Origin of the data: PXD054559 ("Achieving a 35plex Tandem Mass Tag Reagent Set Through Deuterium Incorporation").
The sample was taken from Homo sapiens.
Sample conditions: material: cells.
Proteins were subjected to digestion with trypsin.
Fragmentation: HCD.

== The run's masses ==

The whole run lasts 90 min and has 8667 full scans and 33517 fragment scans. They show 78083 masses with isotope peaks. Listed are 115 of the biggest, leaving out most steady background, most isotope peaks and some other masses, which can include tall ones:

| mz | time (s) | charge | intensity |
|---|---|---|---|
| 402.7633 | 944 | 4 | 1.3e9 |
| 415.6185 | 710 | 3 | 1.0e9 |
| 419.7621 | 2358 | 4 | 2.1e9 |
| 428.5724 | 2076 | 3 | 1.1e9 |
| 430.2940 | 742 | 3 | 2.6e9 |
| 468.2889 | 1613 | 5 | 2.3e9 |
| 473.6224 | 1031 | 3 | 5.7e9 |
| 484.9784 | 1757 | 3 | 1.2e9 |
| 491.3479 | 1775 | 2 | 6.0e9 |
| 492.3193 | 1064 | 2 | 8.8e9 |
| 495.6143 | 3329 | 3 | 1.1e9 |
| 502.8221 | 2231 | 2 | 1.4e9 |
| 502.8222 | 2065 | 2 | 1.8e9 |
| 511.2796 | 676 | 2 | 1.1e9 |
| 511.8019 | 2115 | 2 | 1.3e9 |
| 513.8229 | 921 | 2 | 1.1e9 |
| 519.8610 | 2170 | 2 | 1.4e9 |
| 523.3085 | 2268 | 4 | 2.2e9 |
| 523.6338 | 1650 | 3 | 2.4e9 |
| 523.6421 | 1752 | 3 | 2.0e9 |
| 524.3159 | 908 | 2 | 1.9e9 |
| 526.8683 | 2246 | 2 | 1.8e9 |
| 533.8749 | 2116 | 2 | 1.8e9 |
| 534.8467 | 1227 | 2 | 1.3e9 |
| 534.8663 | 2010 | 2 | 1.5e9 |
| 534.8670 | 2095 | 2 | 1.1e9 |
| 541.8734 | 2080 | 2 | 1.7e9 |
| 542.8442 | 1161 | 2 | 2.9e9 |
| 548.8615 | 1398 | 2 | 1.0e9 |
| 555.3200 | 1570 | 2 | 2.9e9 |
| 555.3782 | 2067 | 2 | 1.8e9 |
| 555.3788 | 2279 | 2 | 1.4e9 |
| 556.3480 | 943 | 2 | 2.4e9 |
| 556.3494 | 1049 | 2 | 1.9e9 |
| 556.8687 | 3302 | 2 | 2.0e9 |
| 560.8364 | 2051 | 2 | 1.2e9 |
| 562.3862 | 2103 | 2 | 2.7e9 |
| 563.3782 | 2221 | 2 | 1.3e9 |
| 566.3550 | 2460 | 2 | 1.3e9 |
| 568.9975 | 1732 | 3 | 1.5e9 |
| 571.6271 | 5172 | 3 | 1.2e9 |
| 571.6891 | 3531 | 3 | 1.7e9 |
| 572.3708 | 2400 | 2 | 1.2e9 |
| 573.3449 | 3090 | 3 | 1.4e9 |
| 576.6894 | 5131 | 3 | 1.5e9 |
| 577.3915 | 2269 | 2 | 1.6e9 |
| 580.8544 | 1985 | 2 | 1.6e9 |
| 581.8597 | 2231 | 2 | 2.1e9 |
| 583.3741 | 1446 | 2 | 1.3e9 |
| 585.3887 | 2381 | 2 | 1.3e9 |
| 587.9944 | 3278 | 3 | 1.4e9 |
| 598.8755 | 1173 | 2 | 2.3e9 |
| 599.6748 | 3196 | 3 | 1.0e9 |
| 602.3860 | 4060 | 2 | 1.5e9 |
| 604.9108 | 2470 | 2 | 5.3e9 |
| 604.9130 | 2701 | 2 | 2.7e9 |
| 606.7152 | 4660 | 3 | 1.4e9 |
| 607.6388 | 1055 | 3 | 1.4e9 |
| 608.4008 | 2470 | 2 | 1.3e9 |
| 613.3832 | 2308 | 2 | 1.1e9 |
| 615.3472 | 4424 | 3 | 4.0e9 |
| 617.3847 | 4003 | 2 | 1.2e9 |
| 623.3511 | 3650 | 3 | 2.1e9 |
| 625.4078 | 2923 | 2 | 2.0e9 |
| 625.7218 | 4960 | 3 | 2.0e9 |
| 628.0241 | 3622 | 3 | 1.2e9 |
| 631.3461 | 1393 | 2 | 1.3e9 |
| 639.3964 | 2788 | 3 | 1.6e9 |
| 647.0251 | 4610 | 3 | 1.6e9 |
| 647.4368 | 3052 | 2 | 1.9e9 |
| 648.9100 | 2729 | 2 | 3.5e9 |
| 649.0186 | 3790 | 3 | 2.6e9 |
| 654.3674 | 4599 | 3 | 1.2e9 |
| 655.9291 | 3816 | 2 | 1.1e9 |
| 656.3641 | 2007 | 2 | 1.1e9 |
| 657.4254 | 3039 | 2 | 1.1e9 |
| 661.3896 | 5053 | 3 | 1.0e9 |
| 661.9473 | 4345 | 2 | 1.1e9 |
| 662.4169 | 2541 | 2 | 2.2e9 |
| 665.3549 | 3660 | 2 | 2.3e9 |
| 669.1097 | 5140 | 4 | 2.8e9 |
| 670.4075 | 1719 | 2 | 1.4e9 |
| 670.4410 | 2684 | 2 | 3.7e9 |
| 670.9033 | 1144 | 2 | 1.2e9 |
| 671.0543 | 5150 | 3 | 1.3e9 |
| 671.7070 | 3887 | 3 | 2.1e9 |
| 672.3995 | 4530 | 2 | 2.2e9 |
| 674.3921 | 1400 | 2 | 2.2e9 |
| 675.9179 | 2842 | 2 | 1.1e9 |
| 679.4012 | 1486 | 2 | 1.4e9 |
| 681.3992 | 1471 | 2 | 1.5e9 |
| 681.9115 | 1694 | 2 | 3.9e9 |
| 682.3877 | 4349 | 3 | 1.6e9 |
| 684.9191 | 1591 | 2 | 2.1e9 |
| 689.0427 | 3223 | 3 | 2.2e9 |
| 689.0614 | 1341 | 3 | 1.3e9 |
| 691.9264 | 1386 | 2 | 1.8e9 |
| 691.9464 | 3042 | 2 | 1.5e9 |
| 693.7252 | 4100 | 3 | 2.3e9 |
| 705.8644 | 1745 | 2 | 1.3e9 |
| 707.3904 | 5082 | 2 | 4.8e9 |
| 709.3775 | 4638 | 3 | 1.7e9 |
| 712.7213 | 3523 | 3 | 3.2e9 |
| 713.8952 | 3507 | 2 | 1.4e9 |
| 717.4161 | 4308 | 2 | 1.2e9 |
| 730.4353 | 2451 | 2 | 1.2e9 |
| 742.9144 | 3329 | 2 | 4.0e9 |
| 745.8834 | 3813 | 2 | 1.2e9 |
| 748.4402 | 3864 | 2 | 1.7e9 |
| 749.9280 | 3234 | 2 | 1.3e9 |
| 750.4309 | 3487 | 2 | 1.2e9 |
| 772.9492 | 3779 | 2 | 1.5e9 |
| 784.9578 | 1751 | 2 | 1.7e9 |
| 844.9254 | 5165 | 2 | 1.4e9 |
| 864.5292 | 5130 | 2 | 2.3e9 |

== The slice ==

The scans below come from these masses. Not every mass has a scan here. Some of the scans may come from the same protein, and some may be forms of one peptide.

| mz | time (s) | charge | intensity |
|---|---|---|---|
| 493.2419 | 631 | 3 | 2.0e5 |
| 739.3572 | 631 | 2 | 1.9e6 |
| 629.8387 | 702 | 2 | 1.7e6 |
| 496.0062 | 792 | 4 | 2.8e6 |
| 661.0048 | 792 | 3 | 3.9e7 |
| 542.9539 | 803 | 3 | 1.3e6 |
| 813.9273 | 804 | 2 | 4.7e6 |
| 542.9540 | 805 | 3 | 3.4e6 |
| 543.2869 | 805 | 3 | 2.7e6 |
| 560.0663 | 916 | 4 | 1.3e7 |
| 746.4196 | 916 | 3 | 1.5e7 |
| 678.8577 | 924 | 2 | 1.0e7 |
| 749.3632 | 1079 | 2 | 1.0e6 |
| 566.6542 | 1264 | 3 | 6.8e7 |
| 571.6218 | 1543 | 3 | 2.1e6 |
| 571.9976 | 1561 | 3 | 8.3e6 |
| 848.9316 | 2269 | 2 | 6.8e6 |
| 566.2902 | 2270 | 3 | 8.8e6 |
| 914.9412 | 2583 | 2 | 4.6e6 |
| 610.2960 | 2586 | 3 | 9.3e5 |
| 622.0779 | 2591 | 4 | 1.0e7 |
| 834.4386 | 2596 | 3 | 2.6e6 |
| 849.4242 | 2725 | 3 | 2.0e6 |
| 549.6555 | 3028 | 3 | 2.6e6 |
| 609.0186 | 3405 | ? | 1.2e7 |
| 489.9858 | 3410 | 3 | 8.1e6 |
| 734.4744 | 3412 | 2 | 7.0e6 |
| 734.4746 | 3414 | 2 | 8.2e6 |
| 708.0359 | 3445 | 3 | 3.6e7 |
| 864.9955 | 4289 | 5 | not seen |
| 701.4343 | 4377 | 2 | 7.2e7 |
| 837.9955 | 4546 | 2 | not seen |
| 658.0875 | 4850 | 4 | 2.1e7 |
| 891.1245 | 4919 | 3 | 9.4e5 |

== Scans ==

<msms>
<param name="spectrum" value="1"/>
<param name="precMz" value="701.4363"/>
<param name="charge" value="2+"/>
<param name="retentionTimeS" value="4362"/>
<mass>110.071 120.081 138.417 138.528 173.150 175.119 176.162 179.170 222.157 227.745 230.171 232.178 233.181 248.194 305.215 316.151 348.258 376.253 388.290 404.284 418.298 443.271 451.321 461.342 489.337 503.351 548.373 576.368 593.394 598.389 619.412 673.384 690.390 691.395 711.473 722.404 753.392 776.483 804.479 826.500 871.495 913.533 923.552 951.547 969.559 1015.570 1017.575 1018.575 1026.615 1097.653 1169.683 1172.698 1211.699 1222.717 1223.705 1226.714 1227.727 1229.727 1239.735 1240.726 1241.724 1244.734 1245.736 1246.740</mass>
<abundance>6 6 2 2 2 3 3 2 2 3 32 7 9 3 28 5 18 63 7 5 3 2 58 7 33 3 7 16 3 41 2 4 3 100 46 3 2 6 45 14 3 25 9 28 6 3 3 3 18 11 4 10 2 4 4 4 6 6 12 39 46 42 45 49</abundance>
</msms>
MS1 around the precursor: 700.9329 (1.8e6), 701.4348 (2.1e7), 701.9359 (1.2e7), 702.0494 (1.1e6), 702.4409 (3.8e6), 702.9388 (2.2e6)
Candidates:
1. [TMTpro]-ALSDLFK[TMTpro] (confident, 99%)
Explained peaks:
m/z 120.081: imm F
m/z 305.215: whole tag
m/z 316.151: internal LSD
m/z 348.258: a1
m/z 376.253: b1
m/z 451.321: y1
m/z 461.342: a2
m/z 489.337: b2
m/z 548.373: a3
m/z 576.368: b3
m/z 598.389: y2
m/z 673.384: b4-H2O
m/z 691.395: b4
m/z 711.473: y3
m/z 776.483: a5
m/z 804.479: b5
m/z 826.500: y4
m/z 913.533: y5
m/z 923.552: a6
m/z 951.547: b6
m/z 1026.615: y6

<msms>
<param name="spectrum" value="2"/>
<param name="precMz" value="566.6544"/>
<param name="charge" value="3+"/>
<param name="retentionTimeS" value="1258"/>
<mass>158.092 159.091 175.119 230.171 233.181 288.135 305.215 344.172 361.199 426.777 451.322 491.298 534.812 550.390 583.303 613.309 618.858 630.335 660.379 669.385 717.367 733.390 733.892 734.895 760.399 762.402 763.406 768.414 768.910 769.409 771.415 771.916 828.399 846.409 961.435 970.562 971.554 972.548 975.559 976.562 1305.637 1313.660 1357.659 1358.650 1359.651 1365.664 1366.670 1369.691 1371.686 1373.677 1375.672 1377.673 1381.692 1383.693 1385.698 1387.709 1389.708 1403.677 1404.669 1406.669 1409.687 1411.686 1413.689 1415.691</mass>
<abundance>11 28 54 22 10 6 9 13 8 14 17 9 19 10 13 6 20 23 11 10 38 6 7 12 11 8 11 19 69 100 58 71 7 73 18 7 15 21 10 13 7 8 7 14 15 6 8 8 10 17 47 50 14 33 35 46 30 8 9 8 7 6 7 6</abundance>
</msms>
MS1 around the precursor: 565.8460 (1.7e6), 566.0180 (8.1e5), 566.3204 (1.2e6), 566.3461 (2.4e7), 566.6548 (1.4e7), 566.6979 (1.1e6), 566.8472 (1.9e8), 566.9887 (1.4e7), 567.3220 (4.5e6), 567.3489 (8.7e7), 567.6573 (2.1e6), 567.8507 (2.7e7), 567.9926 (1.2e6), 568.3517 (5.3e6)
Candidates:
1. [TMTpro]-K[TMTpro]DESPATWR (confident, 99%)
Explained peaks:
m/z 158.092: y1-NH3
m/z 159.091: imm W
m/z 175.119: y1
m/z 305.215: whole tag
m/z 344.172: y2-NH3
m/z 361.199: y2
m/z 426.777: b2²⁺
m/z 491.298: b3²⁺
m/z 534.812: b4²⁺
m/z 613.309: y5-NH3
m/z 618.858: b6²⁺
m/z 630.335: y5
m/z 660.379: b7-H2O²⁺
m/z 669.385: b7²⁺
m/z 717.367: y6
m/z 828.399: y7-H2O
m/z 846.409: y7
m/z 961.435: y8

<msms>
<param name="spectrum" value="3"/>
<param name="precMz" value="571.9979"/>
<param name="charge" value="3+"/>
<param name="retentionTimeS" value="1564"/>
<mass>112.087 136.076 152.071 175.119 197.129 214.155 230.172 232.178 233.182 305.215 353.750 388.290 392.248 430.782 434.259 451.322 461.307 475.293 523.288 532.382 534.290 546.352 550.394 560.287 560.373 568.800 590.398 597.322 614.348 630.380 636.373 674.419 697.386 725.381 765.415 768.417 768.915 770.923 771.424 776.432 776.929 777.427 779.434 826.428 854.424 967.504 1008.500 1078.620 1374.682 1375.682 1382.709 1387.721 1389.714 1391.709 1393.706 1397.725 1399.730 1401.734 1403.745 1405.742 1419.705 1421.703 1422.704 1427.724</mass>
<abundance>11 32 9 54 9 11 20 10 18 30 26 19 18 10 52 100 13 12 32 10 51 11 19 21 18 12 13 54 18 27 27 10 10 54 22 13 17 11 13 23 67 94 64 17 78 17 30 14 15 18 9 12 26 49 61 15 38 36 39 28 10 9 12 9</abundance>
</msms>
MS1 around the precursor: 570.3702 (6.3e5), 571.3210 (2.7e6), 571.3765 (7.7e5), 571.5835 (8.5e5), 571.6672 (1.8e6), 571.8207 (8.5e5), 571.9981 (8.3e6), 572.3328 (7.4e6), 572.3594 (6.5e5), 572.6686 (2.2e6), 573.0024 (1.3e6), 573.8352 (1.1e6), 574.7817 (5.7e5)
Candidates:
1. [TMTpro]-SMIEQDVK[TMTpro]R (probable, 90%)
Explained peaks:
m/z 112.087: imm R-NH3
m/z 175.119: y1
m/z 305.215: whole tag
m/z 353.750: y3²⁺
m/z 392.248: b1
m/z 475.293: y5²⁺
m/z 523.288: b2
m/z 590.398: y2-NH3
m/z 636.373: b3
m/z 765.415: b4
m/z 1008.500: b6
m/z 1078.620: y6

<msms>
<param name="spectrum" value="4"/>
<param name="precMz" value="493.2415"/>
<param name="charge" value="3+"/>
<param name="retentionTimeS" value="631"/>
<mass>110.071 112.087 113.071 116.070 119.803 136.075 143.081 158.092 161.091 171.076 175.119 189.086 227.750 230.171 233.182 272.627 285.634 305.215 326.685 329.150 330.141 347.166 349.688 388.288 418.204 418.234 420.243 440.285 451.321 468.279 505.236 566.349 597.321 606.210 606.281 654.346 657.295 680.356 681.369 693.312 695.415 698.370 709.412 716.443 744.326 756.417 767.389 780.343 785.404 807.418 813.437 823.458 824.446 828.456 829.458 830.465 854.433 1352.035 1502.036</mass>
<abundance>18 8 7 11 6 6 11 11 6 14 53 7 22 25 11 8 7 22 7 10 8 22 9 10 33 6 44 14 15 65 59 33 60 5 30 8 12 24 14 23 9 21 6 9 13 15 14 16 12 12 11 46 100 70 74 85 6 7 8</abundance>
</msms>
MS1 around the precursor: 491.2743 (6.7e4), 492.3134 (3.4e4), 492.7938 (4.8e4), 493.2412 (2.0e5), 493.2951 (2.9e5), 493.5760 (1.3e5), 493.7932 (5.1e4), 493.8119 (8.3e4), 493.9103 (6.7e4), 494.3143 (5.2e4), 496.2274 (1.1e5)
Candidates:
1. [TMTpro]-YETSSTSAGDR (confident, 99%)
Explained peaks:
m/z 112.087: imm R-NH3
m/z 136.075: imm Y
m/z 158.092: y1-NH3
m/z 175.119: y1
m/z 305.215: whole tag
m/z 330.141: y3-NH3
m/z 347.166: y3
m/z 418.204: y4
m/z 440.285: a1
m/z 468.279: b1
m/z 505.236: y5
m/z 597.321: b2
m/z 606.281: y6
m/z 680.356: b3-H2O
m/z 693.312: y7
m/z 698.370: b3
m/z 767.389: b4-H2O
m/z 780.343: y8
m/z 785.404: b4
m/z 854.433: b5-H2O

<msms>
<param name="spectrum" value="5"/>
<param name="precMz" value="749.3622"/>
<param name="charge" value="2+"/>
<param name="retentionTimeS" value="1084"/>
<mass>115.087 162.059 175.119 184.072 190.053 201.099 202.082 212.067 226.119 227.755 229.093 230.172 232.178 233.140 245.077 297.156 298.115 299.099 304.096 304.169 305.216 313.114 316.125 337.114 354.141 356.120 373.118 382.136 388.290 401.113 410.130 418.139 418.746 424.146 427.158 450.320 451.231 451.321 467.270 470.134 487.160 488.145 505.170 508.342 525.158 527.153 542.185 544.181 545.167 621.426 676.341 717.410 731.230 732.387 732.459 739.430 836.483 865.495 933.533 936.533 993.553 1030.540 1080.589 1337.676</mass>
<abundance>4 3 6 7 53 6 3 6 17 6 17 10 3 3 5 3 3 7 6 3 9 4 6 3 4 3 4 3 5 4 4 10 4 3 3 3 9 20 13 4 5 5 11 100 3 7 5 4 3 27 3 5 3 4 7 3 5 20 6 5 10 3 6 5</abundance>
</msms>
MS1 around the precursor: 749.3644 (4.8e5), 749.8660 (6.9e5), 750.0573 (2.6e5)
Candidates:
1. [Acetyl]-M[Oxidation]NNSGADEIGK[TMTpro] (confident, 99%)
Explained peaks:
m/z 162.059: a1
m/z 184.072: internal NS-H2O
m/z 190.053: b1
m/z 201.099: internal NN-CO
m/z 202.082: internal NS
m/z 229.093: internal NN
m/z 245.077: internal DE
m/z 298.115: internal NNS-H2O
m/z 304.096: b2
m/z 305.216: whole tag
m/z 316.125: internal NNS
m/z 354.141: b3-CH4SO
m/z 401.113: b3-NH3
m/z 418.139: b3
m/z 451.321: y1
m/z 487.160: b4-H2O
m/z 488.145: b4-NH3
m/z 505.170: b4
m/z 508.342: y2
m/z 544.181: b5-H2O
m/z 545.167: b5-NH3
m/z 621.426: y3
m/z 731.230: b7-NH3
m/z 732.459: y4-H2O
m/z 865.495: y5
m/z 936.533: y6
m/z 993.553: y7
m/z 1080.589: y8

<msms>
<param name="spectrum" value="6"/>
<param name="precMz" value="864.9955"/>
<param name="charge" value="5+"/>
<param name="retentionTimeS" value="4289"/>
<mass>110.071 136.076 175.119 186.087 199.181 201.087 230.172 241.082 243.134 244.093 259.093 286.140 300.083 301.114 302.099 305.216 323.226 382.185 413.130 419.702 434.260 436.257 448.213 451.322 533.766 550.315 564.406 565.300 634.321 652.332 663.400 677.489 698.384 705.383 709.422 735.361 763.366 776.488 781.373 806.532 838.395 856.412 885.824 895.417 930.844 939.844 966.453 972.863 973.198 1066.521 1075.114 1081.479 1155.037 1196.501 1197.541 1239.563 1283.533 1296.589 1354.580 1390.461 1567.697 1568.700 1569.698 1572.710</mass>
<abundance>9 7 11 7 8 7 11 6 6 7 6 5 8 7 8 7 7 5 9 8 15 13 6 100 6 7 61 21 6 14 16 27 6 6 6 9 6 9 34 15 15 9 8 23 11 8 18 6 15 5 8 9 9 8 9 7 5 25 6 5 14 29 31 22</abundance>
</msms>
Candidates:
1. [TMTpro]-MESEGGADDSAEEGDLLDDDDNEDRGDDQLELIK[TMTpro] with an M+2 precursor (probable, 90%)
Explained peaks:
m/z 186.087: internal GGA
m/z 201.087: internal AE
m/z 241.082: internal EE-H2O
m/z 243.134: internal LE
m/z 244.093: internal NE
m/z 259.093: internal EE
m/z 286.140: internal GDL
m/z 301.114: internal GGAD
m/z 302.099: internal ADD
m/z 305.216: whole tag
m/z 436.257: b1
m/z 451.322: y1
m/z 564.406: y2
m/z 565.300: b2
m/z 634.321: b3-H2O
m/z 652.332: b3
m/z 677.489: y3
m/z 763.366: b4-H2O
m/z 781.373: b4
m/z 806.532: y4
m/z 838.395: b5
m/z 895.417: b6
m/z 966.453: b7
m/z 1081.479: b8
m/z 1155.037: y17²⁺
m/z 1196.501: b9
m/z 1283.533: b10
m/z 1354.580: b11

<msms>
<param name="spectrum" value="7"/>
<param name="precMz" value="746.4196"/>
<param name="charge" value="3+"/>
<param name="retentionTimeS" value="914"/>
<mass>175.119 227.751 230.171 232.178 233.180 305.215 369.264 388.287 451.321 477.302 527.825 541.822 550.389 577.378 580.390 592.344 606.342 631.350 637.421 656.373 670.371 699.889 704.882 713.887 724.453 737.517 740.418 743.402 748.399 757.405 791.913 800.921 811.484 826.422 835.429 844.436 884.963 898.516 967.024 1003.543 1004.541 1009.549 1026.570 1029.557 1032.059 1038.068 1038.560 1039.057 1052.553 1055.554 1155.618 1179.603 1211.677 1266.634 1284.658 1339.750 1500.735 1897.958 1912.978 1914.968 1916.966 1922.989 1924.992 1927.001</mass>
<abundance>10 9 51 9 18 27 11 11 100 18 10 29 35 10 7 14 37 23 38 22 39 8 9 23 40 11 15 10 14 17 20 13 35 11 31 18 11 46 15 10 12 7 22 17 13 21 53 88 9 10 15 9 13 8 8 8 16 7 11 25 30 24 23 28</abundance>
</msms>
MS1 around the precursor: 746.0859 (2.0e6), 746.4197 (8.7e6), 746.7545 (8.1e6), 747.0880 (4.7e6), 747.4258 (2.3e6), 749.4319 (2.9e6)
Candidates:
1. [TMTpro]-K[TMTpro]SEEEQSSSSVK[TMTpro] (confident, 99%)
Explained peaks:
m/z 305.215: whole tag
m/z 369.264: b1²⁺
m/z 451.321: y1
m/z 477.302: b3²⁺
m/z 541.822: b4²⁺
m/z 550.389: y2
m/z 606.342: b5²⁺
m/z 637.421: y3
m/z 670.371: b6²⁺
m/z 704.882: b7-H2O²⁺
m/z 713.887: b7²⁺
m/z 724.453: y4
m/z 737.517: b1
m/z 740.418: precursor-H2O³⁺
m/z 748.399: b8-H2O²⁺
m/z 757.405: b8²⁺
m/z 791.913: b9-H2O²⁺
m/z 800.921: b9²⁺
m/z 811.484: y5
m/z 835.429: b10-H2O²⁺
m/z 844.436: b10²⁺
m/z 884.963: b11-H2O²⁺
m/z 898.516: y6
m/z 1009.549: y7-NH3
m/z 1026.570: y7
m/z 1155.618: y8
m/z 1211.677: b5
m/z 1284.658: y9
m/z 1500.735: y11

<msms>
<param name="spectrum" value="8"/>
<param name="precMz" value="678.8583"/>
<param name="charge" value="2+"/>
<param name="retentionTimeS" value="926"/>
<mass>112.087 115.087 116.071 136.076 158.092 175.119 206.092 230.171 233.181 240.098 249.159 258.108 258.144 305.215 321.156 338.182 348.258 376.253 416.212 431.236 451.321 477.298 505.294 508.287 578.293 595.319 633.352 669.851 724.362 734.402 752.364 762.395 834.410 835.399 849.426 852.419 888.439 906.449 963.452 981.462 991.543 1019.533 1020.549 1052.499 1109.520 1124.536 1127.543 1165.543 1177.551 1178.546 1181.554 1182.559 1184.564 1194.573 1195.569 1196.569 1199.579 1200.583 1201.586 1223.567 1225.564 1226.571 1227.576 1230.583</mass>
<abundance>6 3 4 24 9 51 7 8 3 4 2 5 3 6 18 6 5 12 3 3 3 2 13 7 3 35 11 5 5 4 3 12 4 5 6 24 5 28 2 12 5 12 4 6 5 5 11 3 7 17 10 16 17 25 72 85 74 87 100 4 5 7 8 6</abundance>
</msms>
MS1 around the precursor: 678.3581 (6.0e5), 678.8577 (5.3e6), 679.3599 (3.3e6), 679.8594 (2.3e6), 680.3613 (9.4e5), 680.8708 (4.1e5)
Candidates:
1. [TMTpro]-AEQESGLYR (confident, 99%)
Explained peaks:
m/z 112.087: imm R-NH3
m/z 136.076: imm Y
m/z 158.092: y1-NH3
m/z 175.119: y1
m/z 258.144: internal SGL
m/z 305.215: whole tag
m/z 321.156: y2-NH3
m/z 338.182: y2
m/z 348.258: a1
m/z 376.253: b1
m/z 477.298: a2
m/z 505.294: b2
m/z 508.287: y4
m/z 578.293: y5-NH3
m/z 595.319: y5
m/z 633.352: b3
m/z 669.851: precursor-H2O²⁺
m/z 724.362: y6
m/z 734.402: a4
m/z 762.395: b4
m/z 834.410: y7-H2O
m/z 835.399: y7-NH3
m/z 849.426: b5
m/z 852.419: y7
m/z 888.439: b6-H2O
m/z 906.449: b6
m/z 963.452: y8-H2O
m/z 981.462: y8
m/z 991.543: a7
m/z 1019.533: b7

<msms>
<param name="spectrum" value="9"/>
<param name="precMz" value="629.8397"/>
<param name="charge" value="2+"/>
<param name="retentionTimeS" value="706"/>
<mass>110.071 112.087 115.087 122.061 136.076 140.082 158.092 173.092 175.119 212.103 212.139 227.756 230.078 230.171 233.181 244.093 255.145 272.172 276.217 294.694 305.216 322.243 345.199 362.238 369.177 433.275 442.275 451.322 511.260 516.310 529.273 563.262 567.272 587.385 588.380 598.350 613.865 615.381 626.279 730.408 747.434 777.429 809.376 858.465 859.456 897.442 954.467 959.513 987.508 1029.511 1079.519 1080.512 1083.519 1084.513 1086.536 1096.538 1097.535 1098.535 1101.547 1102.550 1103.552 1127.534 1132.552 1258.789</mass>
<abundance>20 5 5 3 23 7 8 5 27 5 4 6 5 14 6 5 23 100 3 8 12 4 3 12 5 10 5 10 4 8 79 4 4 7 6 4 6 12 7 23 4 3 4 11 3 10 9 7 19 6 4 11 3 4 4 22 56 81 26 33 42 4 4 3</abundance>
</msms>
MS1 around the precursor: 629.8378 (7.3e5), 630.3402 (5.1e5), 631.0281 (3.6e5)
Candidates:
1. [TMTpro]-GPGVDQEPR (confident, 99%)
Explained peaks:
m/z 112.087: imm R-NH3
m/z 158.092: y1-NH3
m/z 175.119: y1
m/z 255.145: y2-NH3
m/z 272.172: y2
m/z 305.216: whole tag
m/z 362.238: b1
m/z 369.177: internal PGVD
m/z 511.260: y4-H2O
m/z 516.310: b3
m/z 529.273: y4
m/z 587.385: a4
m/z 615.381: b4
m/z 626.279: internal PGVDQE
m/z 730.408: b5
m/z 858.465: b6
m/z 897.442: y8
m/z 959.513: a7
m/z 987.508: b7

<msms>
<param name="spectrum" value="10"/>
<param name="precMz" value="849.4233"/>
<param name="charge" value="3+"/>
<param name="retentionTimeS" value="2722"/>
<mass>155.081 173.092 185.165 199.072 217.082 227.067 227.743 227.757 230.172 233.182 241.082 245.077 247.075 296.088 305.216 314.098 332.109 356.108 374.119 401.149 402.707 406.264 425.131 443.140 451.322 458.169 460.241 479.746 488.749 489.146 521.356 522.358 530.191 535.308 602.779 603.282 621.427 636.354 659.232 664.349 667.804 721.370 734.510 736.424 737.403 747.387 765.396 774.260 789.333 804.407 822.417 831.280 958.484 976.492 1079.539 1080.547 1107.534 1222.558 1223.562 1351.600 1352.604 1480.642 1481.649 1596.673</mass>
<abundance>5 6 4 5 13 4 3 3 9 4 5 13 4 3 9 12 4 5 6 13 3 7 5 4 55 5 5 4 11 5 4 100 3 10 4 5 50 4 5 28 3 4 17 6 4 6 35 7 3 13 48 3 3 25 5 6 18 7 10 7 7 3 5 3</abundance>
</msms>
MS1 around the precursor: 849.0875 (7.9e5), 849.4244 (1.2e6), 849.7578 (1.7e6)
Candidates:
1. [TMTpro]-TEETGPGMDEEDSELVAK[TMTpro] with an M+1 precursor (confident, 99%)
Explained peaks:
m/z 155.081: internal GP
m/z 199.072: internal SE-H2O
m/z 217.082: internal SE
m/z 227.067: internal DE-H2O
m/z 245.077: internal DE
m/z 247.075: internal MD
m/z 305.216: whole tag
m/z 314.098: internal EDS-H2O
m/z 332.109: internal EDS
m/z 356.108: internal DEE-H2O
m/z 374.119: internal DEE
m/z 401.149: internal PGMD
m/z 406.264: b1
m/z 451.322: y1
m/z 489.146: internal DEED
m/z 522.358: y2
m/z 530.191: internal PGMDE
m/z 535.308: b2
m/z 621.427: y3
m/z 636.354: a3
m/z 659.232: internal PGMDEE
m/z 664.349: b3
m/z 734.510: y4
m/z 737.403: a4
m/z 747.387: b4-H2O
m/z 765.396: b4
m/z 804.407: b5-H2O
m/z 822.417: b5
m/z 958.484: b7-H2O
m/z 976.492: b7
m/z 1079.539: a8
m/z 1080.547: a8+i
m/z 1107.534: b8
m/z 1222.558: b9
m/z 1223.562: b9+i
m/z 1351.600: b10
m/z 1352.604: b10+i
m/z 1480.642: b11
m/z 1481.649: b11+i

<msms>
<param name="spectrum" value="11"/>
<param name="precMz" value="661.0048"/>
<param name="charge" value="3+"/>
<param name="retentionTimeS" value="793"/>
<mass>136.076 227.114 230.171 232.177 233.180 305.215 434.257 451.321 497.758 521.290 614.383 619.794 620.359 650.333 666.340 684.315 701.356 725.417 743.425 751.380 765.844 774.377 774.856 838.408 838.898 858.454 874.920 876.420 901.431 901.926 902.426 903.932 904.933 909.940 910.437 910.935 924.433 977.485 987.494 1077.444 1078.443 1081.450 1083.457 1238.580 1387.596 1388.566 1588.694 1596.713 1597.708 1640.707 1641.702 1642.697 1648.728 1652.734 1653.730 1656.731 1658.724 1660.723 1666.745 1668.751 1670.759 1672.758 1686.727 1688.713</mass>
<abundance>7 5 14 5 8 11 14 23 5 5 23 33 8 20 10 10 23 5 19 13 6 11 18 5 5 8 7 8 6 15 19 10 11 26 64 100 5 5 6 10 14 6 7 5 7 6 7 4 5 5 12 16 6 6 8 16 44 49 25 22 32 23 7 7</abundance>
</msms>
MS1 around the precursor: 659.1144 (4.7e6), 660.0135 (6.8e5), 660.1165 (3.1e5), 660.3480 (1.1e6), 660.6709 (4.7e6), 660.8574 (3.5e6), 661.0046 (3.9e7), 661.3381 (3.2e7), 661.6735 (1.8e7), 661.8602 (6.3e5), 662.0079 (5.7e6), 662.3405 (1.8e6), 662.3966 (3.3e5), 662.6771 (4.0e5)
Candidates:
1. [TMTpro]-ESETSREDEYK[TMTpro] (confident, 99%)
Explained peaks:
m/z 136.076: imm Y
m/z 305.215: whole tag
m/z 434.257: b1
m/z 451.321: y1
m/z 497.758: b6²⁺
m/z 521.290: b2
m/z 614.383: y2
m/z 619.794: b8²⁺
m/z 650.333: b3
m/z 666.340: y8²⁺
m/z 684.315: b9²⁺
m/z 725.417: y3-H2O
m/z 743.425: y3
m/z 751.380: b4
m/z 765.844: b10²⁺
m/z 774.377: y10²⁺
m/z 838.408: b5
m/z 858.454: y4
m/z 977.485: b6-NH3
m/z 987.494: y5
m/z 1238.580: b8

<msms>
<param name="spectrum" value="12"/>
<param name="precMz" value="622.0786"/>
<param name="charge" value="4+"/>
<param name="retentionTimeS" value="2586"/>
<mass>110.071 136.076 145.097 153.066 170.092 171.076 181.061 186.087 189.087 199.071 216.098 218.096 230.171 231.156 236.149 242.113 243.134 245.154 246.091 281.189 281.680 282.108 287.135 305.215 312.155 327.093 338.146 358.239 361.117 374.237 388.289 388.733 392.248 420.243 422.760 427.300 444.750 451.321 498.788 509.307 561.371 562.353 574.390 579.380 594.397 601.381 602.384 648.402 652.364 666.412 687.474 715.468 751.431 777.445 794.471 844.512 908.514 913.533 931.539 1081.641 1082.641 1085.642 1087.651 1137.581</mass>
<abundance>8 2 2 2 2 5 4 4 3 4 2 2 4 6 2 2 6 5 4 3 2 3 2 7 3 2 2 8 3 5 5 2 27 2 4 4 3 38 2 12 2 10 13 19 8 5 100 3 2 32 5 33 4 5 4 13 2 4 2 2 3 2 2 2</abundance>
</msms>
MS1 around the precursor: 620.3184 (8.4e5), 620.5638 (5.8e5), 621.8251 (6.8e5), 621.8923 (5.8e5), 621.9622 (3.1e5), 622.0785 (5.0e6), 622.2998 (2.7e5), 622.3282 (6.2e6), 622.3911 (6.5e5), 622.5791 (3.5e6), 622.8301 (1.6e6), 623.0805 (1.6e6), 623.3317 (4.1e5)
Candidates:
1. [TMTpro]-SPLIESTANMDNNQSQK[TMTpro] (confident, 99%)
Explained peaks:
m/z 171.076: internal ST-H2O
m/z 186.087: internal AN
m/z 189.087: internal ST
m/z 216.098: internal QS
m/z 218.096: internal NM-CO
m/z 243.134: internal IE
m/z 246.091: internal NM
m/z 281.680: y2-NH3²⁺
m/z 287.135: internal TAN
m/z 305.215: whole tag
m/z 361.117: internal NMD
m/z 388.733: y4-H2O²⁺
m/z 392.248: b1
m/z 451.321: y1
m/z 561.371: y2-H2O
m/z 562.353: y2-NH3
m/z 574.390: a3
m/z 579.380: y2
m/z 602.384: b3
m/z 648.402: y3-H2O
m/z 666.412: y3
m/z 687.474: a4
m/z 715.468: b4
m/z 777.445: y4-NH3
m/z 794.471: y4
m/z 844.512: b5
m/z 908.514: y5
m/z 913.533: b6-H2O
m/z 931.539: b6
m/z 1137.581: y7

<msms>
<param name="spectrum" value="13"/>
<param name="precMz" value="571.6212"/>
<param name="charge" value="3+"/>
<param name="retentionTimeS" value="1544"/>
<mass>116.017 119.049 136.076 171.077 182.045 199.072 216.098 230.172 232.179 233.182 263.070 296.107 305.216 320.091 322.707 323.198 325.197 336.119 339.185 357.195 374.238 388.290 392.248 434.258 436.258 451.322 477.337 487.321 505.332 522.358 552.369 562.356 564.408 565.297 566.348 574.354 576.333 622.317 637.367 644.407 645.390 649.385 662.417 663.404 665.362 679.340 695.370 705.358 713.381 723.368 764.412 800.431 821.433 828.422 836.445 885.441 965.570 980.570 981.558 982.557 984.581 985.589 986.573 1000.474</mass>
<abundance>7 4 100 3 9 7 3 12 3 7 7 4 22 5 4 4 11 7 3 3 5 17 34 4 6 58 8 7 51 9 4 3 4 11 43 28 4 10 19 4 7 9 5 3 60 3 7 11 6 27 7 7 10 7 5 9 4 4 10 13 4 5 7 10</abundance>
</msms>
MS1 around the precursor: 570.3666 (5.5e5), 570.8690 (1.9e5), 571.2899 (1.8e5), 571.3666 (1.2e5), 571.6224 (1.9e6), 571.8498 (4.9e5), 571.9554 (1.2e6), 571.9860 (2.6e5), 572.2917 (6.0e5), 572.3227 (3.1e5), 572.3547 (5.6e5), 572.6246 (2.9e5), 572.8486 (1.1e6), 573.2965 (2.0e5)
Candidates:
1. [TMTpro]-SLC[Carbamidomethyl]YGDM[Oxidation]DK[TMTpro] (confident, 99%)
Explained peaks:
m/z 136.076: imm Y
m/z 263.070: internal DM[Oxidation]
m/z 305.216: whole tag
m/z 320.091: internal GDM[Oxidation]
m/z 325.197: y3-CH4SO²⁺
m/z 336.119: internal YGD
m/z 357.195: y3²⁺
m/z 392.248: b1
m/z 451.322: y1
m/z 477.337: a2
m/z 487.321: b2-H2O
m/z 505.332: b2
m/z 566.348: y2
m/z 637.367: a3
m/z 649.385: y3-CH4SO
m/z 665.362: b3
m/z 695.370: y3-H2O
m/z 713.381: y3
m/z 764.412: y4-CH4SO
m/z 800.431: a4
m/z 821.433: y5-CH4SO
m/z 828.422: b4
m/z 885.441: b5
m/z 1000.474: b6

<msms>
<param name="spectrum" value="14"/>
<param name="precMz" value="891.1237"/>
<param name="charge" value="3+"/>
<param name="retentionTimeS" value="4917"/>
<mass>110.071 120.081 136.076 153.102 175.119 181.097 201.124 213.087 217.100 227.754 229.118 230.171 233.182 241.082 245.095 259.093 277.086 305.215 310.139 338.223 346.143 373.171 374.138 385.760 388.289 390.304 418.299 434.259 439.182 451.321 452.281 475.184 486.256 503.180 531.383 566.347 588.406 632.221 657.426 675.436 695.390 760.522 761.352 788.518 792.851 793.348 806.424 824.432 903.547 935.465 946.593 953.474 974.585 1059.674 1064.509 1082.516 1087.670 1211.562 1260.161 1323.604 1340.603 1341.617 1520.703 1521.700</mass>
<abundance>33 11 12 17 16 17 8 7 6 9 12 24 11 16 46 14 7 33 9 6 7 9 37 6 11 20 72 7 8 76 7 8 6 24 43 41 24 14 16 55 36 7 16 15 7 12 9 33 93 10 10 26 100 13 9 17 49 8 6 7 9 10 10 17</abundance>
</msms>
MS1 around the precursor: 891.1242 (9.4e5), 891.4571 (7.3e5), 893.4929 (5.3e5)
Candidates:
1. [TMTpro]-ILGSLDALPM[Oxidation]EEEEEEDK[TMTpro] (confident, 99%)
Explained peaks:
m/z 201.124: internal SL
m/z 217.100: internal PM[Oxidation]-CO
m/z 229.118: internal LD
m/z 241.082: internal EE-H2O
m/z 245.095: internal PM[Oxidation]
m/z 259.093: internal EE
m/z 277.086: internal M[Oxidation]E
m/z 305.215: whole tag
m/z 373.171: internal GSLD
m/z 374.138: internal PM[Oxidation]E
m/z 390.304: a1
m/z 418.299: b1
m/z 451.321: y1
m/z 503.180: internal PM[Oxidation]EE
m/z 531.383: b2
m/z 566.347: y2
m/z 588.406: b3
m/z 632.221: internal PM[Oxidation]EEE
m/z 657.426: b4-H2O
m/z 675.436: b4
m/z 695.390: y3
m/z 760.522: a5
m/z 788.518: b5
m/z 792.851: y10²⁺
m/z 793.348: y10²⁺+i
m/z 806.424: y4-H2O
m/z 824.432: y4
m/z 903.547: b6
m/z 935.465: y5-H2O
m/z 946.593: a7
m/z 953.474: y5
m/z 974.585: b7
m/z 1059.674: a8
m/z 1064.509: y6-H2O
m/z 1082.516: y6
m/z 1087.670: b8
m/z 1211.562: y7
m/z 1340.603: y8
m/z 1341.617: y8+i

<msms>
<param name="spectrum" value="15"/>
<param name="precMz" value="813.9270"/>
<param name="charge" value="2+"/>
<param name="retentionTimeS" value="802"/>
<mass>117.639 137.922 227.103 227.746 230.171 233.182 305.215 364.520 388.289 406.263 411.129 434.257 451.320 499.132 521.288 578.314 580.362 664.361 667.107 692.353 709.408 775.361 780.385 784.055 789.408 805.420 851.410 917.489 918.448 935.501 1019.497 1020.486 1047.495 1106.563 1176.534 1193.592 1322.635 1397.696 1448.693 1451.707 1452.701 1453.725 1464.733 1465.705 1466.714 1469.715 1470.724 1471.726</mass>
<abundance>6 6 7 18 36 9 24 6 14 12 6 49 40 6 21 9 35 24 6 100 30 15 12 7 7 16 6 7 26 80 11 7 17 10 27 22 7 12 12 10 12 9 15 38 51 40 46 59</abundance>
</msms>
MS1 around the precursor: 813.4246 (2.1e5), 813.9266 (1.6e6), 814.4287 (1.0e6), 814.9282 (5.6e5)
Candidates:
1. [TMTpro]-ESGNPEEEK[TMTpro] (confident, 99%)
Explained peaks:
m/z 227.103: internal PE
m/z 305.215: whole tag
m/z 406.263: a1
m/z 434.257: b1
m/z 451.320: y1
m/z 521.288: b2
m/z 578.314: b3
m/z 580.362: y2
m/z 664.361: a4
m/z 692.353: b4
m/z 709.408: y3
m/z 789.408: b5
m/z 805.420: precursor-NH3²⁺
m/z 917.489: y5-H2O
m/z 918.448: b6
m/z 935.501: y5
m/z 1019.497: a7
m/z 1047.495: b7
m/z 1106.563: y7
m/z 1176.534: b8
m/z 1193.592: y8

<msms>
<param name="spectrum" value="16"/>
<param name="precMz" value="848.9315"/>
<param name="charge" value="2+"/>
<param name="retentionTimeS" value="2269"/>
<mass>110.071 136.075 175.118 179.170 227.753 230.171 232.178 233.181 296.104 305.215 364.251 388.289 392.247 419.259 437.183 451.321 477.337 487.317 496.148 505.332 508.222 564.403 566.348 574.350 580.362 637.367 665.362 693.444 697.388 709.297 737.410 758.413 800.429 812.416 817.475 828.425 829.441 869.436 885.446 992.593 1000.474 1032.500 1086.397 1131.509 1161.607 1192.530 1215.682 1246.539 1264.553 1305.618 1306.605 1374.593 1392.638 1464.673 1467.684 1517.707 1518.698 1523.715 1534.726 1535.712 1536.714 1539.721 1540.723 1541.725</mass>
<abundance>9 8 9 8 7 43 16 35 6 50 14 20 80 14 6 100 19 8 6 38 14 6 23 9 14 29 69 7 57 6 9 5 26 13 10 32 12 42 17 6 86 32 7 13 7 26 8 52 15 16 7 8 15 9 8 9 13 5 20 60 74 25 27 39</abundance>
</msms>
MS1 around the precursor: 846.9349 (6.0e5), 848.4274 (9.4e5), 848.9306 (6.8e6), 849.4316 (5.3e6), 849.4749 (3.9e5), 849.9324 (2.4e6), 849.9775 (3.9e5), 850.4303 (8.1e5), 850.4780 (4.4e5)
Compared with scan 13, the neutral mass is about 15.99 Da lighter. The peaks in common include scan 13's b1, b2, b3, b4, b5, b6, y1 and y2. Shifted by that mass: scan 13's y3 to 697.388.
Candidates:
1. [TMTpro]-SLC[Carbamidomethyl]YGDMDK[TMTpro] (confident, 99%)
Explained peaks:
m/z 136.075: imm Y
m/z 305.215: whole tag
m/z 364.251: a1
m/z 392.247: b1
m/z 437.183: internal LC[Carbamidomethyl]Y
m/z 451.321: y1
m/z 477.337: a2
m/z 487.317: b2-H2O
m/z 496.148: internal C[Carbamidomethyl]YGD
m/z 505.332: b2
m/z 566.348: y2
m/z 637.367: a3
m/z 665.362: b3
m/z 697.388: y3
m/z 800.429: a4
m/z 812.416: y4
m/z 828.425: b4
m/z 869.436: y5
m/z 885.446: b5
m/z 1000.474: b6
m/z 1032.500: y6
m/z 1131.509: b7
m/z 1192.530: y7
m/z 1246.539: b8
m/z 1305.618: y8

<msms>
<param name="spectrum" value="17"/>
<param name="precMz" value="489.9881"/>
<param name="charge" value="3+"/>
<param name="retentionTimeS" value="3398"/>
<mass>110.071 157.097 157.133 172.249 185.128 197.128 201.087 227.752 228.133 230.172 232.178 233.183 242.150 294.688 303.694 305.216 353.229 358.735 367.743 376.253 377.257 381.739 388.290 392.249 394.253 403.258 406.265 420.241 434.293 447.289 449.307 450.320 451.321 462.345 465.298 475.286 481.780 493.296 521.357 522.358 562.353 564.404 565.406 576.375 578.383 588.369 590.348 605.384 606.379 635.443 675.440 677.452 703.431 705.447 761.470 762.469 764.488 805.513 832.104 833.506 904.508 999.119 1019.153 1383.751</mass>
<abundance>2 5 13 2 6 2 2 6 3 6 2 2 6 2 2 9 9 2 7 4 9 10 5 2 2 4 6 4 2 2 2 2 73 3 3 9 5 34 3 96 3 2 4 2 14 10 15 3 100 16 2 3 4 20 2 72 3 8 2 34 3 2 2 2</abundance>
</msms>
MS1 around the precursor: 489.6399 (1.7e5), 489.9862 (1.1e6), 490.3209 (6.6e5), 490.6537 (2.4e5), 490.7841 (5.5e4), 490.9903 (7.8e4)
Candidates:
1. [TMTpro]-TSLVGALAK[TMTpro] (probable, 90%)
Explained peaks:
m/z 157.097: internal VG
m/z 157.133: internal AL-CO
m/z 185.128: internal AL
m/z 228.133: internal VGA
m/z 242.150: internal GAL
m/z 305.216: whole tag
m/z 406.265: b1
m/z 434.293: y1-NH3
m/z 451.321: y1
m/z 465.298: a2
m/z 475.286: b2-H2O
m/z 493.296: b2
m/z 522.358: y2
m/z 578.383: a3
m/z 588.369: b3-H2O
m/z 606.379: b3
m/z 635.443: y3
m/z 677.452: a4
m/z 705.447: b4
m/z 762.469: b5
m/z 805.513: a6
m/z 833.506: b6

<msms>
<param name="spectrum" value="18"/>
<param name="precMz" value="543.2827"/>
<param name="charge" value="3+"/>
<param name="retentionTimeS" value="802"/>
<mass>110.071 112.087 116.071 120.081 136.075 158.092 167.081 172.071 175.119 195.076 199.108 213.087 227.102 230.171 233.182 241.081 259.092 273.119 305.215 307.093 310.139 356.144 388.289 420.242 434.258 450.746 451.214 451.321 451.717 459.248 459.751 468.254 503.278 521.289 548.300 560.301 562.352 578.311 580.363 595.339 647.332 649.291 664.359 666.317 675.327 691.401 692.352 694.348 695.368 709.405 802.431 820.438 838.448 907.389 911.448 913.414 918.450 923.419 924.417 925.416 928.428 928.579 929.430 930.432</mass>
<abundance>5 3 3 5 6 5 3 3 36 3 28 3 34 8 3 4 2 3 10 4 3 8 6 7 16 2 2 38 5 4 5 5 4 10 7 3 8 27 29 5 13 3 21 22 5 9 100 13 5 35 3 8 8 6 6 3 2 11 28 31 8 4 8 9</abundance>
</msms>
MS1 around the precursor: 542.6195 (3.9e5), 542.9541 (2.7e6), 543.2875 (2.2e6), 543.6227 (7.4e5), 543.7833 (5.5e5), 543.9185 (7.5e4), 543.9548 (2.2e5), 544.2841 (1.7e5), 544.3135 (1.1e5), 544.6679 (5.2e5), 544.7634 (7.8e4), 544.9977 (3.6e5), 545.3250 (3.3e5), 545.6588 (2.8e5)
Candidates:
1. [TMTpro]-ESGNPEEEK[TMTpro] with an M+1 precursor (probable, 85%)
2. [TMTpro]-ESGN[Deamidated]PEEEK[TMTpro] (unlikely, 5%)
Explained peaks, assuming the first:
m/z 172.071: internal GN
m/z 199.108: internal PE-CO
m/z 227.102: internal PE
m/z 241.081: internal EE-H2O
m/z 259.092: internal EE
m/z 305.215: whole tag
m/z 356.144: internal PEE
m/z 434.258: b1
m/z 451.321: y1
m/z 459.248: y5-H2O²⁺
m/z 459.751: y5-H2O²⁺+i
m/z 468.254: y5²⁺
m/z 503.278: b2-H2O
m/z 521.289: b2
m/z 560.301: b3-H2O
m/z 562.352: y2-H2O
m/z 578.311: b3
m/z 580.363: y2
m/z 664.359: a4
m/z 675.327: b4-NH3
m/z 691.401: y3-H2O
m/z 692.352: b4
m/z 709.405: y3
m/z 820.438: y4-H2O
m/z 838.448: y4
m/z 918.450: b6

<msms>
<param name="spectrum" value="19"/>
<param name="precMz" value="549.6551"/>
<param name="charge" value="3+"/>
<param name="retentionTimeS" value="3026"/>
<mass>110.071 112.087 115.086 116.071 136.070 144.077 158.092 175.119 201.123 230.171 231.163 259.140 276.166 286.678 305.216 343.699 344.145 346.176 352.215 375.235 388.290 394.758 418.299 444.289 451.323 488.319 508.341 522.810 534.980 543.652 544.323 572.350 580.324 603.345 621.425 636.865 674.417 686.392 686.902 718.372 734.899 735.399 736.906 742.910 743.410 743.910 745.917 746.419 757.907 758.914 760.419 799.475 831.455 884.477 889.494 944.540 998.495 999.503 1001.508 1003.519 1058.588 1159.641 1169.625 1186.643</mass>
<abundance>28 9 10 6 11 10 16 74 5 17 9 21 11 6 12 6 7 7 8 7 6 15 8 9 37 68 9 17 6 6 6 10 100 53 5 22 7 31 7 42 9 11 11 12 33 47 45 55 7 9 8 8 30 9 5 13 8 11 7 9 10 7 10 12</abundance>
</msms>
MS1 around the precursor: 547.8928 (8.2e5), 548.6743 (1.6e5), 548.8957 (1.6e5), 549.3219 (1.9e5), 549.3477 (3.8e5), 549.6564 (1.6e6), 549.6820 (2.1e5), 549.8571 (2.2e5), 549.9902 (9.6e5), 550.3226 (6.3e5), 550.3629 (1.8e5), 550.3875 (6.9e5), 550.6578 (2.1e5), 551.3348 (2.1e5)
Candidates:
1. [TMTpro]-RQNLLDDLVTR (confident, 99%)
Explained peaks:
m/z 112.087: imm R-NH3
m/z 158.092: y1-NH3
m/z 175.119: y1
m/z 201.123: internal VT
m/z 231.163: b1²⁺
m/z 259.140: y2-NH3
m/z 276.166: y2
m/z 286.678: b2-NH3²⁺
m/z 305.216: whole tag
m/z 343.699: b3-NH3²⁺
m/z 344.145: internal LDD
m/z 352.215: b3²⁺
m/z 375.235: y3
m/z 488.319: y4
m/z 522.810: b6²⁺
m/z 543.652: precursor-H2O³⁺
m/z 572.350: b2-NH3
m/z 580.324: b7²⁺
m/z 603.345: y5
m/z 636.865: b8²⁺
m/z 686.392: b9²⁺
m/z 718.372: y6
m/z 799.475: b4-NH3
m/z 831.455: y7
m/z 944.540: y8
m/z 1058.588: y9
m/z 1159.641: b7
m/z 1169.625: y10-NH3
m/z 1186.643: y10

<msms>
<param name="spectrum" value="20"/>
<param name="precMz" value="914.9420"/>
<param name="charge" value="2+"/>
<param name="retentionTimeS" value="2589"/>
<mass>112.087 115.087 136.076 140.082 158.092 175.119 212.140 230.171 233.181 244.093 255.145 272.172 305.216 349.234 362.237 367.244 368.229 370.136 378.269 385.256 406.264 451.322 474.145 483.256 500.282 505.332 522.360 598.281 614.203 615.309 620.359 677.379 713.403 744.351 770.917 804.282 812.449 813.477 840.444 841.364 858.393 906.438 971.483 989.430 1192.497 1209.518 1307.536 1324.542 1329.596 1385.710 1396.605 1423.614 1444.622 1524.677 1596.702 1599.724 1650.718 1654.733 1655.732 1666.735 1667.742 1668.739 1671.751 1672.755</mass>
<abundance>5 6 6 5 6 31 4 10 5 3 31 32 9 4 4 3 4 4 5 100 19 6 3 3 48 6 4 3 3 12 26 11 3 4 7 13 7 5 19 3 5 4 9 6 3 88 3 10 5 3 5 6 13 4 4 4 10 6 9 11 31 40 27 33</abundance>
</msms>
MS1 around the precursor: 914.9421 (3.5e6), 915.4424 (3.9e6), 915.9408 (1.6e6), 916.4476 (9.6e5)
Candidates:
1. [TMTpro]-TVDGYMNEDDLPR (confident, 99%)
Explained peaks:
m/z 112.087: imm R-NH3
m/z 136.076: imm Y
m/z 158.092: y1-NH3
m/z 175.119: y1
m/z 244.093: internal NE
m/z 255.145: y2-NH3
m/z 272.172: y2
m/z 305.216: whole tag
m/z 367.244: y3-H2O
m/z 368.229: y3-NH3
m/z 378.269: a1
m/z 385.256: y3
m/z 406.264: b1
m/z 474.145: internal NEDD
m/z 483.256: y4-NH3
m/z 500.282: y4
m/z 505.332: b2
m/z 598.281: y5-NH3
m/z 615.309: y5
m/z 620.359: b3
m/z 677.379: b4
m/z 744.351: y6
m/z 812.449: a5
m/z 840.444: b5
m/z 841.364: y7-NH3
m/z 858.393: y7
m/z 971.483: b6
m/z 989.430: y8
m/z 1192.497: y10-NH3
m/z 1209.518: y10
m/z 1324.542: y11
m/z 1329.596: b9
m/z 1423.614: y12
m/z 1444.622: b10

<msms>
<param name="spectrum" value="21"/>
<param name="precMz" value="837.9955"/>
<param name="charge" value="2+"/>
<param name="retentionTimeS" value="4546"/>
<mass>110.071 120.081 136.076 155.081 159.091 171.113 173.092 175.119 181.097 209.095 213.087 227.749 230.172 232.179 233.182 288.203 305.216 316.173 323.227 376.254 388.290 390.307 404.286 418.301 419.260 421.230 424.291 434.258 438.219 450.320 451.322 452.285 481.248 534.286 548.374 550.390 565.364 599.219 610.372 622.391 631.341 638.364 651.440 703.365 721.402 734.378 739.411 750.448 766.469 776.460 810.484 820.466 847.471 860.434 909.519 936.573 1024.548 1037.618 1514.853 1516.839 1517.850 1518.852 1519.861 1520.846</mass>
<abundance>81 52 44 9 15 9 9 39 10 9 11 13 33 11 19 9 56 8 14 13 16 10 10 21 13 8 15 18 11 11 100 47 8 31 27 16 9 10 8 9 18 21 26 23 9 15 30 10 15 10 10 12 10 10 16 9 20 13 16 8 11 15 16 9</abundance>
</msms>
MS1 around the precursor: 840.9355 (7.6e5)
Candidates:
1. [TMTpro]-FWTVADTVK[TMTpro] (probable, 90%)
Explained peaks:
m/z 120.081: imm F
m/z 159.091: imm W
m/z 305.216: whole tag
m/z 419.260: y5²⁺
m/z 424.291: a1
m/z 451.322: y1
m/z 452.285: b1
m/z 550.390: y2
m/z 610.372: a2
m/z 638.364: b2
m/z 651.440: y3
m/z 721.402: b3-H2O
m/z 739.411: b3
m/z 766.469: y4
m/z 820.466: b4-H2O
m/z 909.519: b5
m/z 936.573: y6
m/z 1024.548: b6
m/z 1037.618: y7

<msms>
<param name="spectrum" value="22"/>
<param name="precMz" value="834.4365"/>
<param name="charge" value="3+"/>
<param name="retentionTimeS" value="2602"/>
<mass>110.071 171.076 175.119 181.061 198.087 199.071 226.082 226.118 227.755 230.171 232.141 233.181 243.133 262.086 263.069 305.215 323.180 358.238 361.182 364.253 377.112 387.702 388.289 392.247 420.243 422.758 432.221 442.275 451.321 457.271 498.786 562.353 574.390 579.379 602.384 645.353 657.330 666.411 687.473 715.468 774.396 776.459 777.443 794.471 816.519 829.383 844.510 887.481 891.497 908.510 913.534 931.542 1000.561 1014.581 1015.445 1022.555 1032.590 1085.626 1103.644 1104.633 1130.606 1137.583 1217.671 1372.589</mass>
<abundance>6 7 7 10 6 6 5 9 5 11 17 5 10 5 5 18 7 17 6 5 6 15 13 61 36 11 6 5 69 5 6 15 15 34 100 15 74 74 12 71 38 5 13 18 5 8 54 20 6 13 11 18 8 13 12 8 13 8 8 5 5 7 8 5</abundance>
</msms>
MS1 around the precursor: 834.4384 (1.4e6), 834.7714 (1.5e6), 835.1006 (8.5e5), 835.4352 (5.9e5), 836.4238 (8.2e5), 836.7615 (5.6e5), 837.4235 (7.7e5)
Relative to scan 12, this peptide measures about 16.00 Da heavier. Shared peaks include that scan's b5, b6, y1, y2, y3, y4, y5 and y7.
Candidates:
1. [TMTpro]-SPLIESTANM[Oxidation]DNNQSQK[TMTpro] (confident, 99%)
Explained peaks:
m/z 243.133: internal IE
m/z 262.086: internal NM[Oxidation]
m/z 263.069: internal M[Oxidation]D
m/z 305.215: whole tag
m/z 364.253: a1
m/z 377.112: internal NM[Oxidation]D
m/z 392.247: b1
m/z 451.321: y1
m/z 562.353: y2-NH3
m/z 574.390: a3
m/z 579.379: y2
m/z 602.384: b3
m/z 666.411: y3
m/z 687.473: a4
m/z 715.468: b4
m/z 776.459: y4-H2O
m/z 777.443: y4-NH3
m/z 794.471: y4
m/z 816.519: a5
m/z 844.510: b5
m/z 908.510: y5
m/z 913.534: b6-H2O
m/z 931.542: b6
m/z 1014.581: b7-H2O
m/z 1022.555: y6
m/z 1032.590: b7
m/z 1085.626: b8-H2O
m/z 1137.583: y7
m/z 1217.671: b9
Likely co-fragmented peptide: [TMTpro]-DPQELLEGGNQGEGDPQAEGR (3+), giving y1 175.119, y2 232.141, y3 361.182, y4 432.221, b3 645.353, y6 657.330, b4 774.396, y8 829.383, b5 887.481, b6 1000.561, y10 1015.445

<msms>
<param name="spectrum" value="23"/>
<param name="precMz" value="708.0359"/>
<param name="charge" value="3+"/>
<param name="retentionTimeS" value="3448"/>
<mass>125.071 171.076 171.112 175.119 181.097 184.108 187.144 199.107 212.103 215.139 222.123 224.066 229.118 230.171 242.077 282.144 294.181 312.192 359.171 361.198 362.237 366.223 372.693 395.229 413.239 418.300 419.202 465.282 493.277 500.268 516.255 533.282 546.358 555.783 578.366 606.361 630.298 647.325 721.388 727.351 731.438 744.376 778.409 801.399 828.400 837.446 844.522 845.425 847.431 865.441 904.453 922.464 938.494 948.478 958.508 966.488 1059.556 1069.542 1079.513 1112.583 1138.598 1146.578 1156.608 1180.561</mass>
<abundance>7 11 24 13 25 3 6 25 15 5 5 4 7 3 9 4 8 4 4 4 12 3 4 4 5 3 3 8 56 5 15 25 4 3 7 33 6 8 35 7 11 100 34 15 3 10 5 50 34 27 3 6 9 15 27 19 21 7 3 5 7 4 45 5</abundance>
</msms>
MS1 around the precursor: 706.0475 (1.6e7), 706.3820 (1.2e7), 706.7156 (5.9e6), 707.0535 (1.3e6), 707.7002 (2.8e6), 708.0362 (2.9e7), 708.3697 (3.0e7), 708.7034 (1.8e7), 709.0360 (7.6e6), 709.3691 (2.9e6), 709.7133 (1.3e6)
Candidates:
1. [TMTpro]-GMIDGSTPTITPNPNFR (confident, 99%)
Explained peaks:
m/z 171.112: internal TP-CO
m/z 175.119: y1
m/z 181.097: internal TP-H2O
m/z 184.108: internal PN-CO
m/z 187.144: internal TI-CO
m/z 199.107: internal TP
m/z 212.103: internal PN
m/z 215.139: internal TI
m/z 229.118: internal ID
m/z 294.181: internal PTI-H2O
m/z 312.192: internal PTI
m/z 359.171: internal PNF
m/z 362.237: b1
m/z 372.693: y6²⁺
m/z 413.239: internal TPTI
m/z 419.202: y3-NH3
m/z 465.282: a2
m/z 493.277: b2
m/z 516.255: y4-NH3
m/z 533.282: y4
m/z 578.366: a3
m/z 606.361: b3
m/z 630.298: y5-NH3
m/z 647.325: y5
m/z 721.388: b4
m/z 727.351: y6-NH3
m/z 744.376: y6
m/z 778.409: b5
m/z 828.400: y7-NH3
m/z 837.446: a6
m/z 845.425: y7
m/z 847.431: b6-H2O
m/z 865.441: b6
m/z 938.494: a7
m/z 948.478: b7-H2O
m/z 958.508: y8
m/z 966.488: b7
m/z 1059.556: y9
m/z 1138.598: y10-H2O
m/z 1146.578: b9-H2O
m/z 1156.608: y10

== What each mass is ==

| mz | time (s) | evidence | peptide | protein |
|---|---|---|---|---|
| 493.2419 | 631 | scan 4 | [TMTpro]-YETSSTSAGDR | PPP1R12A |
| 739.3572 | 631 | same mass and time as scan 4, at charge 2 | [TMTpro]-YETSSTSAGDR | PPP1R12A |
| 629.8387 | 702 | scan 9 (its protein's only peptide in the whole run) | [TMTpro]-GPGVDQEPR | DSC2 (rests on one peptide) |
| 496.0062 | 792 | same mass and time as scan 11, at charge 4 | [TMTpro]-ESETSREDEYK[TMTpro] | PPP1R12A |
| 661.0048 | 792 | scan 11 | [TMTpro]-ESETSREDEYK[TMTpro] | PPP1R12A |
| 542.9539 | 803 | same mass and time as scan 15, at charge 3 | [TMTpro]-ESGNPEEEK[TMTpro] | MDN1 |
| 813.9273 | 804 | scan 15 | [TMTpro]-ESGNPEEEK[TMTpro] | MDN1 |
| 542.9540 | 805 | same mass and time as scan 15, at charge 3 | [TMTpro]-ESGNPEEEK[TMTpro] | MDN1 |
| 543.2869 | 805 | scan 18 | [TMTpro]-ESGNPEEEK[TMTpro] with an M+1 precursor | MDN1 |
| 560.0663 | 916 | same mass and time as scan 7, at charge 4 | [TMTpro]-K[TMTpro]SEEEQSSSSVK[TMTpro] | HNRNPC |
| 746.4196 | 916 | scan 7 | [TMTpro]-K[TMTpro]SEEEQSSSSVK[TMTpro] | HNRNPC |
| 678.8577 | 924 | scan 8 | [TMTpro]-AEQESGLYR | MDN1 |
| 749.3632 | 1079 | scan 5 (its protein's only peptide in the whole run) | [Acetyl]-M[Oxidation]NNSGADEIGK[TMTpro] | DAZAP1 (rests on one peptide) |
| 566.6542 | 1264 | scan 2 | [TMTpro]-K[TMTpro]DESPATWR | PPP1R12A |
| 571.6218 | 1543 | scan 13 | [TMTpro]-SLC[Carbamidomethyl]YGDM[Oxidation]DK[TMTpro] | CPNE3 |
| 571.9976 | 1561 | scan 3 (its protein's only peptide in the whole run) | [TMTpro]-SMIEQDVK[TMTpro]R | TBC1D5 (rests on one peptide) |
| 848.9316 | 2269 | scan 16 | [TMTpro]-SLC[Carbamidomethyl]YGDMDK[TMTpro] | CPNE3 |
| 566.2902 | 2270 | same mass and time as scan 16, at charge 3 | [TMTpro]-SLC[Carbamidomethyl]YGDMDK[TMTpro] | CPNE3 |
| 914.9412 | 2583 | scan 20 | [TMTpro]-TVDGYMNEDDLPR | CDCA7 |
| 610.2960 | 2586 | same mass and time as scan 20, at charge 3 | [TMTpro]-TVDGYMNEDDLPR | CDCA7 |
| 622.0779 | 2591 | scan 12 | [TMTpro]-SPLIESTANMDNNQSQK[TMTpro] | PPP1R12A |
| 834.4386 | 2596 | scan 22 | [TMTpro]-SPLIESTANM[Oxidation]DNNQSQK[TMTpro] | PPP1R12A |
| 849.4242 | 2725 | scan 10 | [TMTpro]-TEETGPGMDEEDSELVAK[TMTpro] with an M+1 precursor | MDN1 |
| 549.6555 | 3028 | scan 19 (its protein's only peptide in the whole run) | [TMTpro]-RQNLLDDLVTR | STX8 (rests on one peptide) |
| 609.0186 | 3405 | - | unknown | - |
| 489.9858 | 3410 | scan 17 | [TMTpro]-TSLVGALAK[TMTpro] | MDN1 |
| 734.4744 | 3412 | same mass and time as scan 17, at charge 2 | [TMTpro]-TSLVGALAK[TMTpro] | MDN1 |
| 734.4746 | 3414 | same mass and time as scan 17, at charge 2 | [TMTpro]-TSLVGALAK[TMTpro] | MDN1 |
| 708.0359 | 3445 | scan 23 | [TMTpro]-GMIDGSTPTITPNPNFR | MDN1 |
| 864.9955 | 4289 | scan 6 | [TMTpro]-MESEGGADDSAEEGDLLDDDDNEDRGDDQLELIK[TMTpro] with an M+2 precursor | HNRNPC |
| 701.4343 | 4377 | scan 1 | [TMTpro]-ALSDLFK[TMTpro] | MDN1 |
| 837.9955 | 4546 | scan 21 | [TMTpro]-FWTVADTVK[TMTpro] | MDN1 |
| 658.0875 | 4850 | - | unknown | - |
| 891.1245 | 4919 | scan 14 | [TMTpro]-ILGSLDALPM[Oxidation]EEEEEEDK[TMTpro] | CDCA7 |

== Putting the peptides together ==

- Scans 1, 8, 10, 15, 17, 18, 21 and 23: 7 peptides of Midasin (MDN1, Q9NU22). These scans cover residues 1760-1768, 2271-2287, 2727-2735, 3546-3554, 4126-4132, 4795-4812 and 5299-5307 of its 5596 residues.
- Scans 2, 4, 11, 12 and 22: 4 peptides of Protein phosphatase 1 regulatory subunit 12A (PPP1R12A, O14974). These scans cover residues 299-315, 429-437, 745-755 and 890-900 of its 1030 residues.
- Scans 6 and 7: 2 peptides of Heterogeneous nuclear ribonucleoproteins C1/C2 (HNRNPC, P07910). These scans cover residues 232-243 and 251-284 of its 306 residues.
- Scans 14 and 20: 2 peptides of Cell division cycle-associated protein 7 (CDCA7, Q9BWT1). These scans cover residues 187-204 and 213-225 of its 371 residues.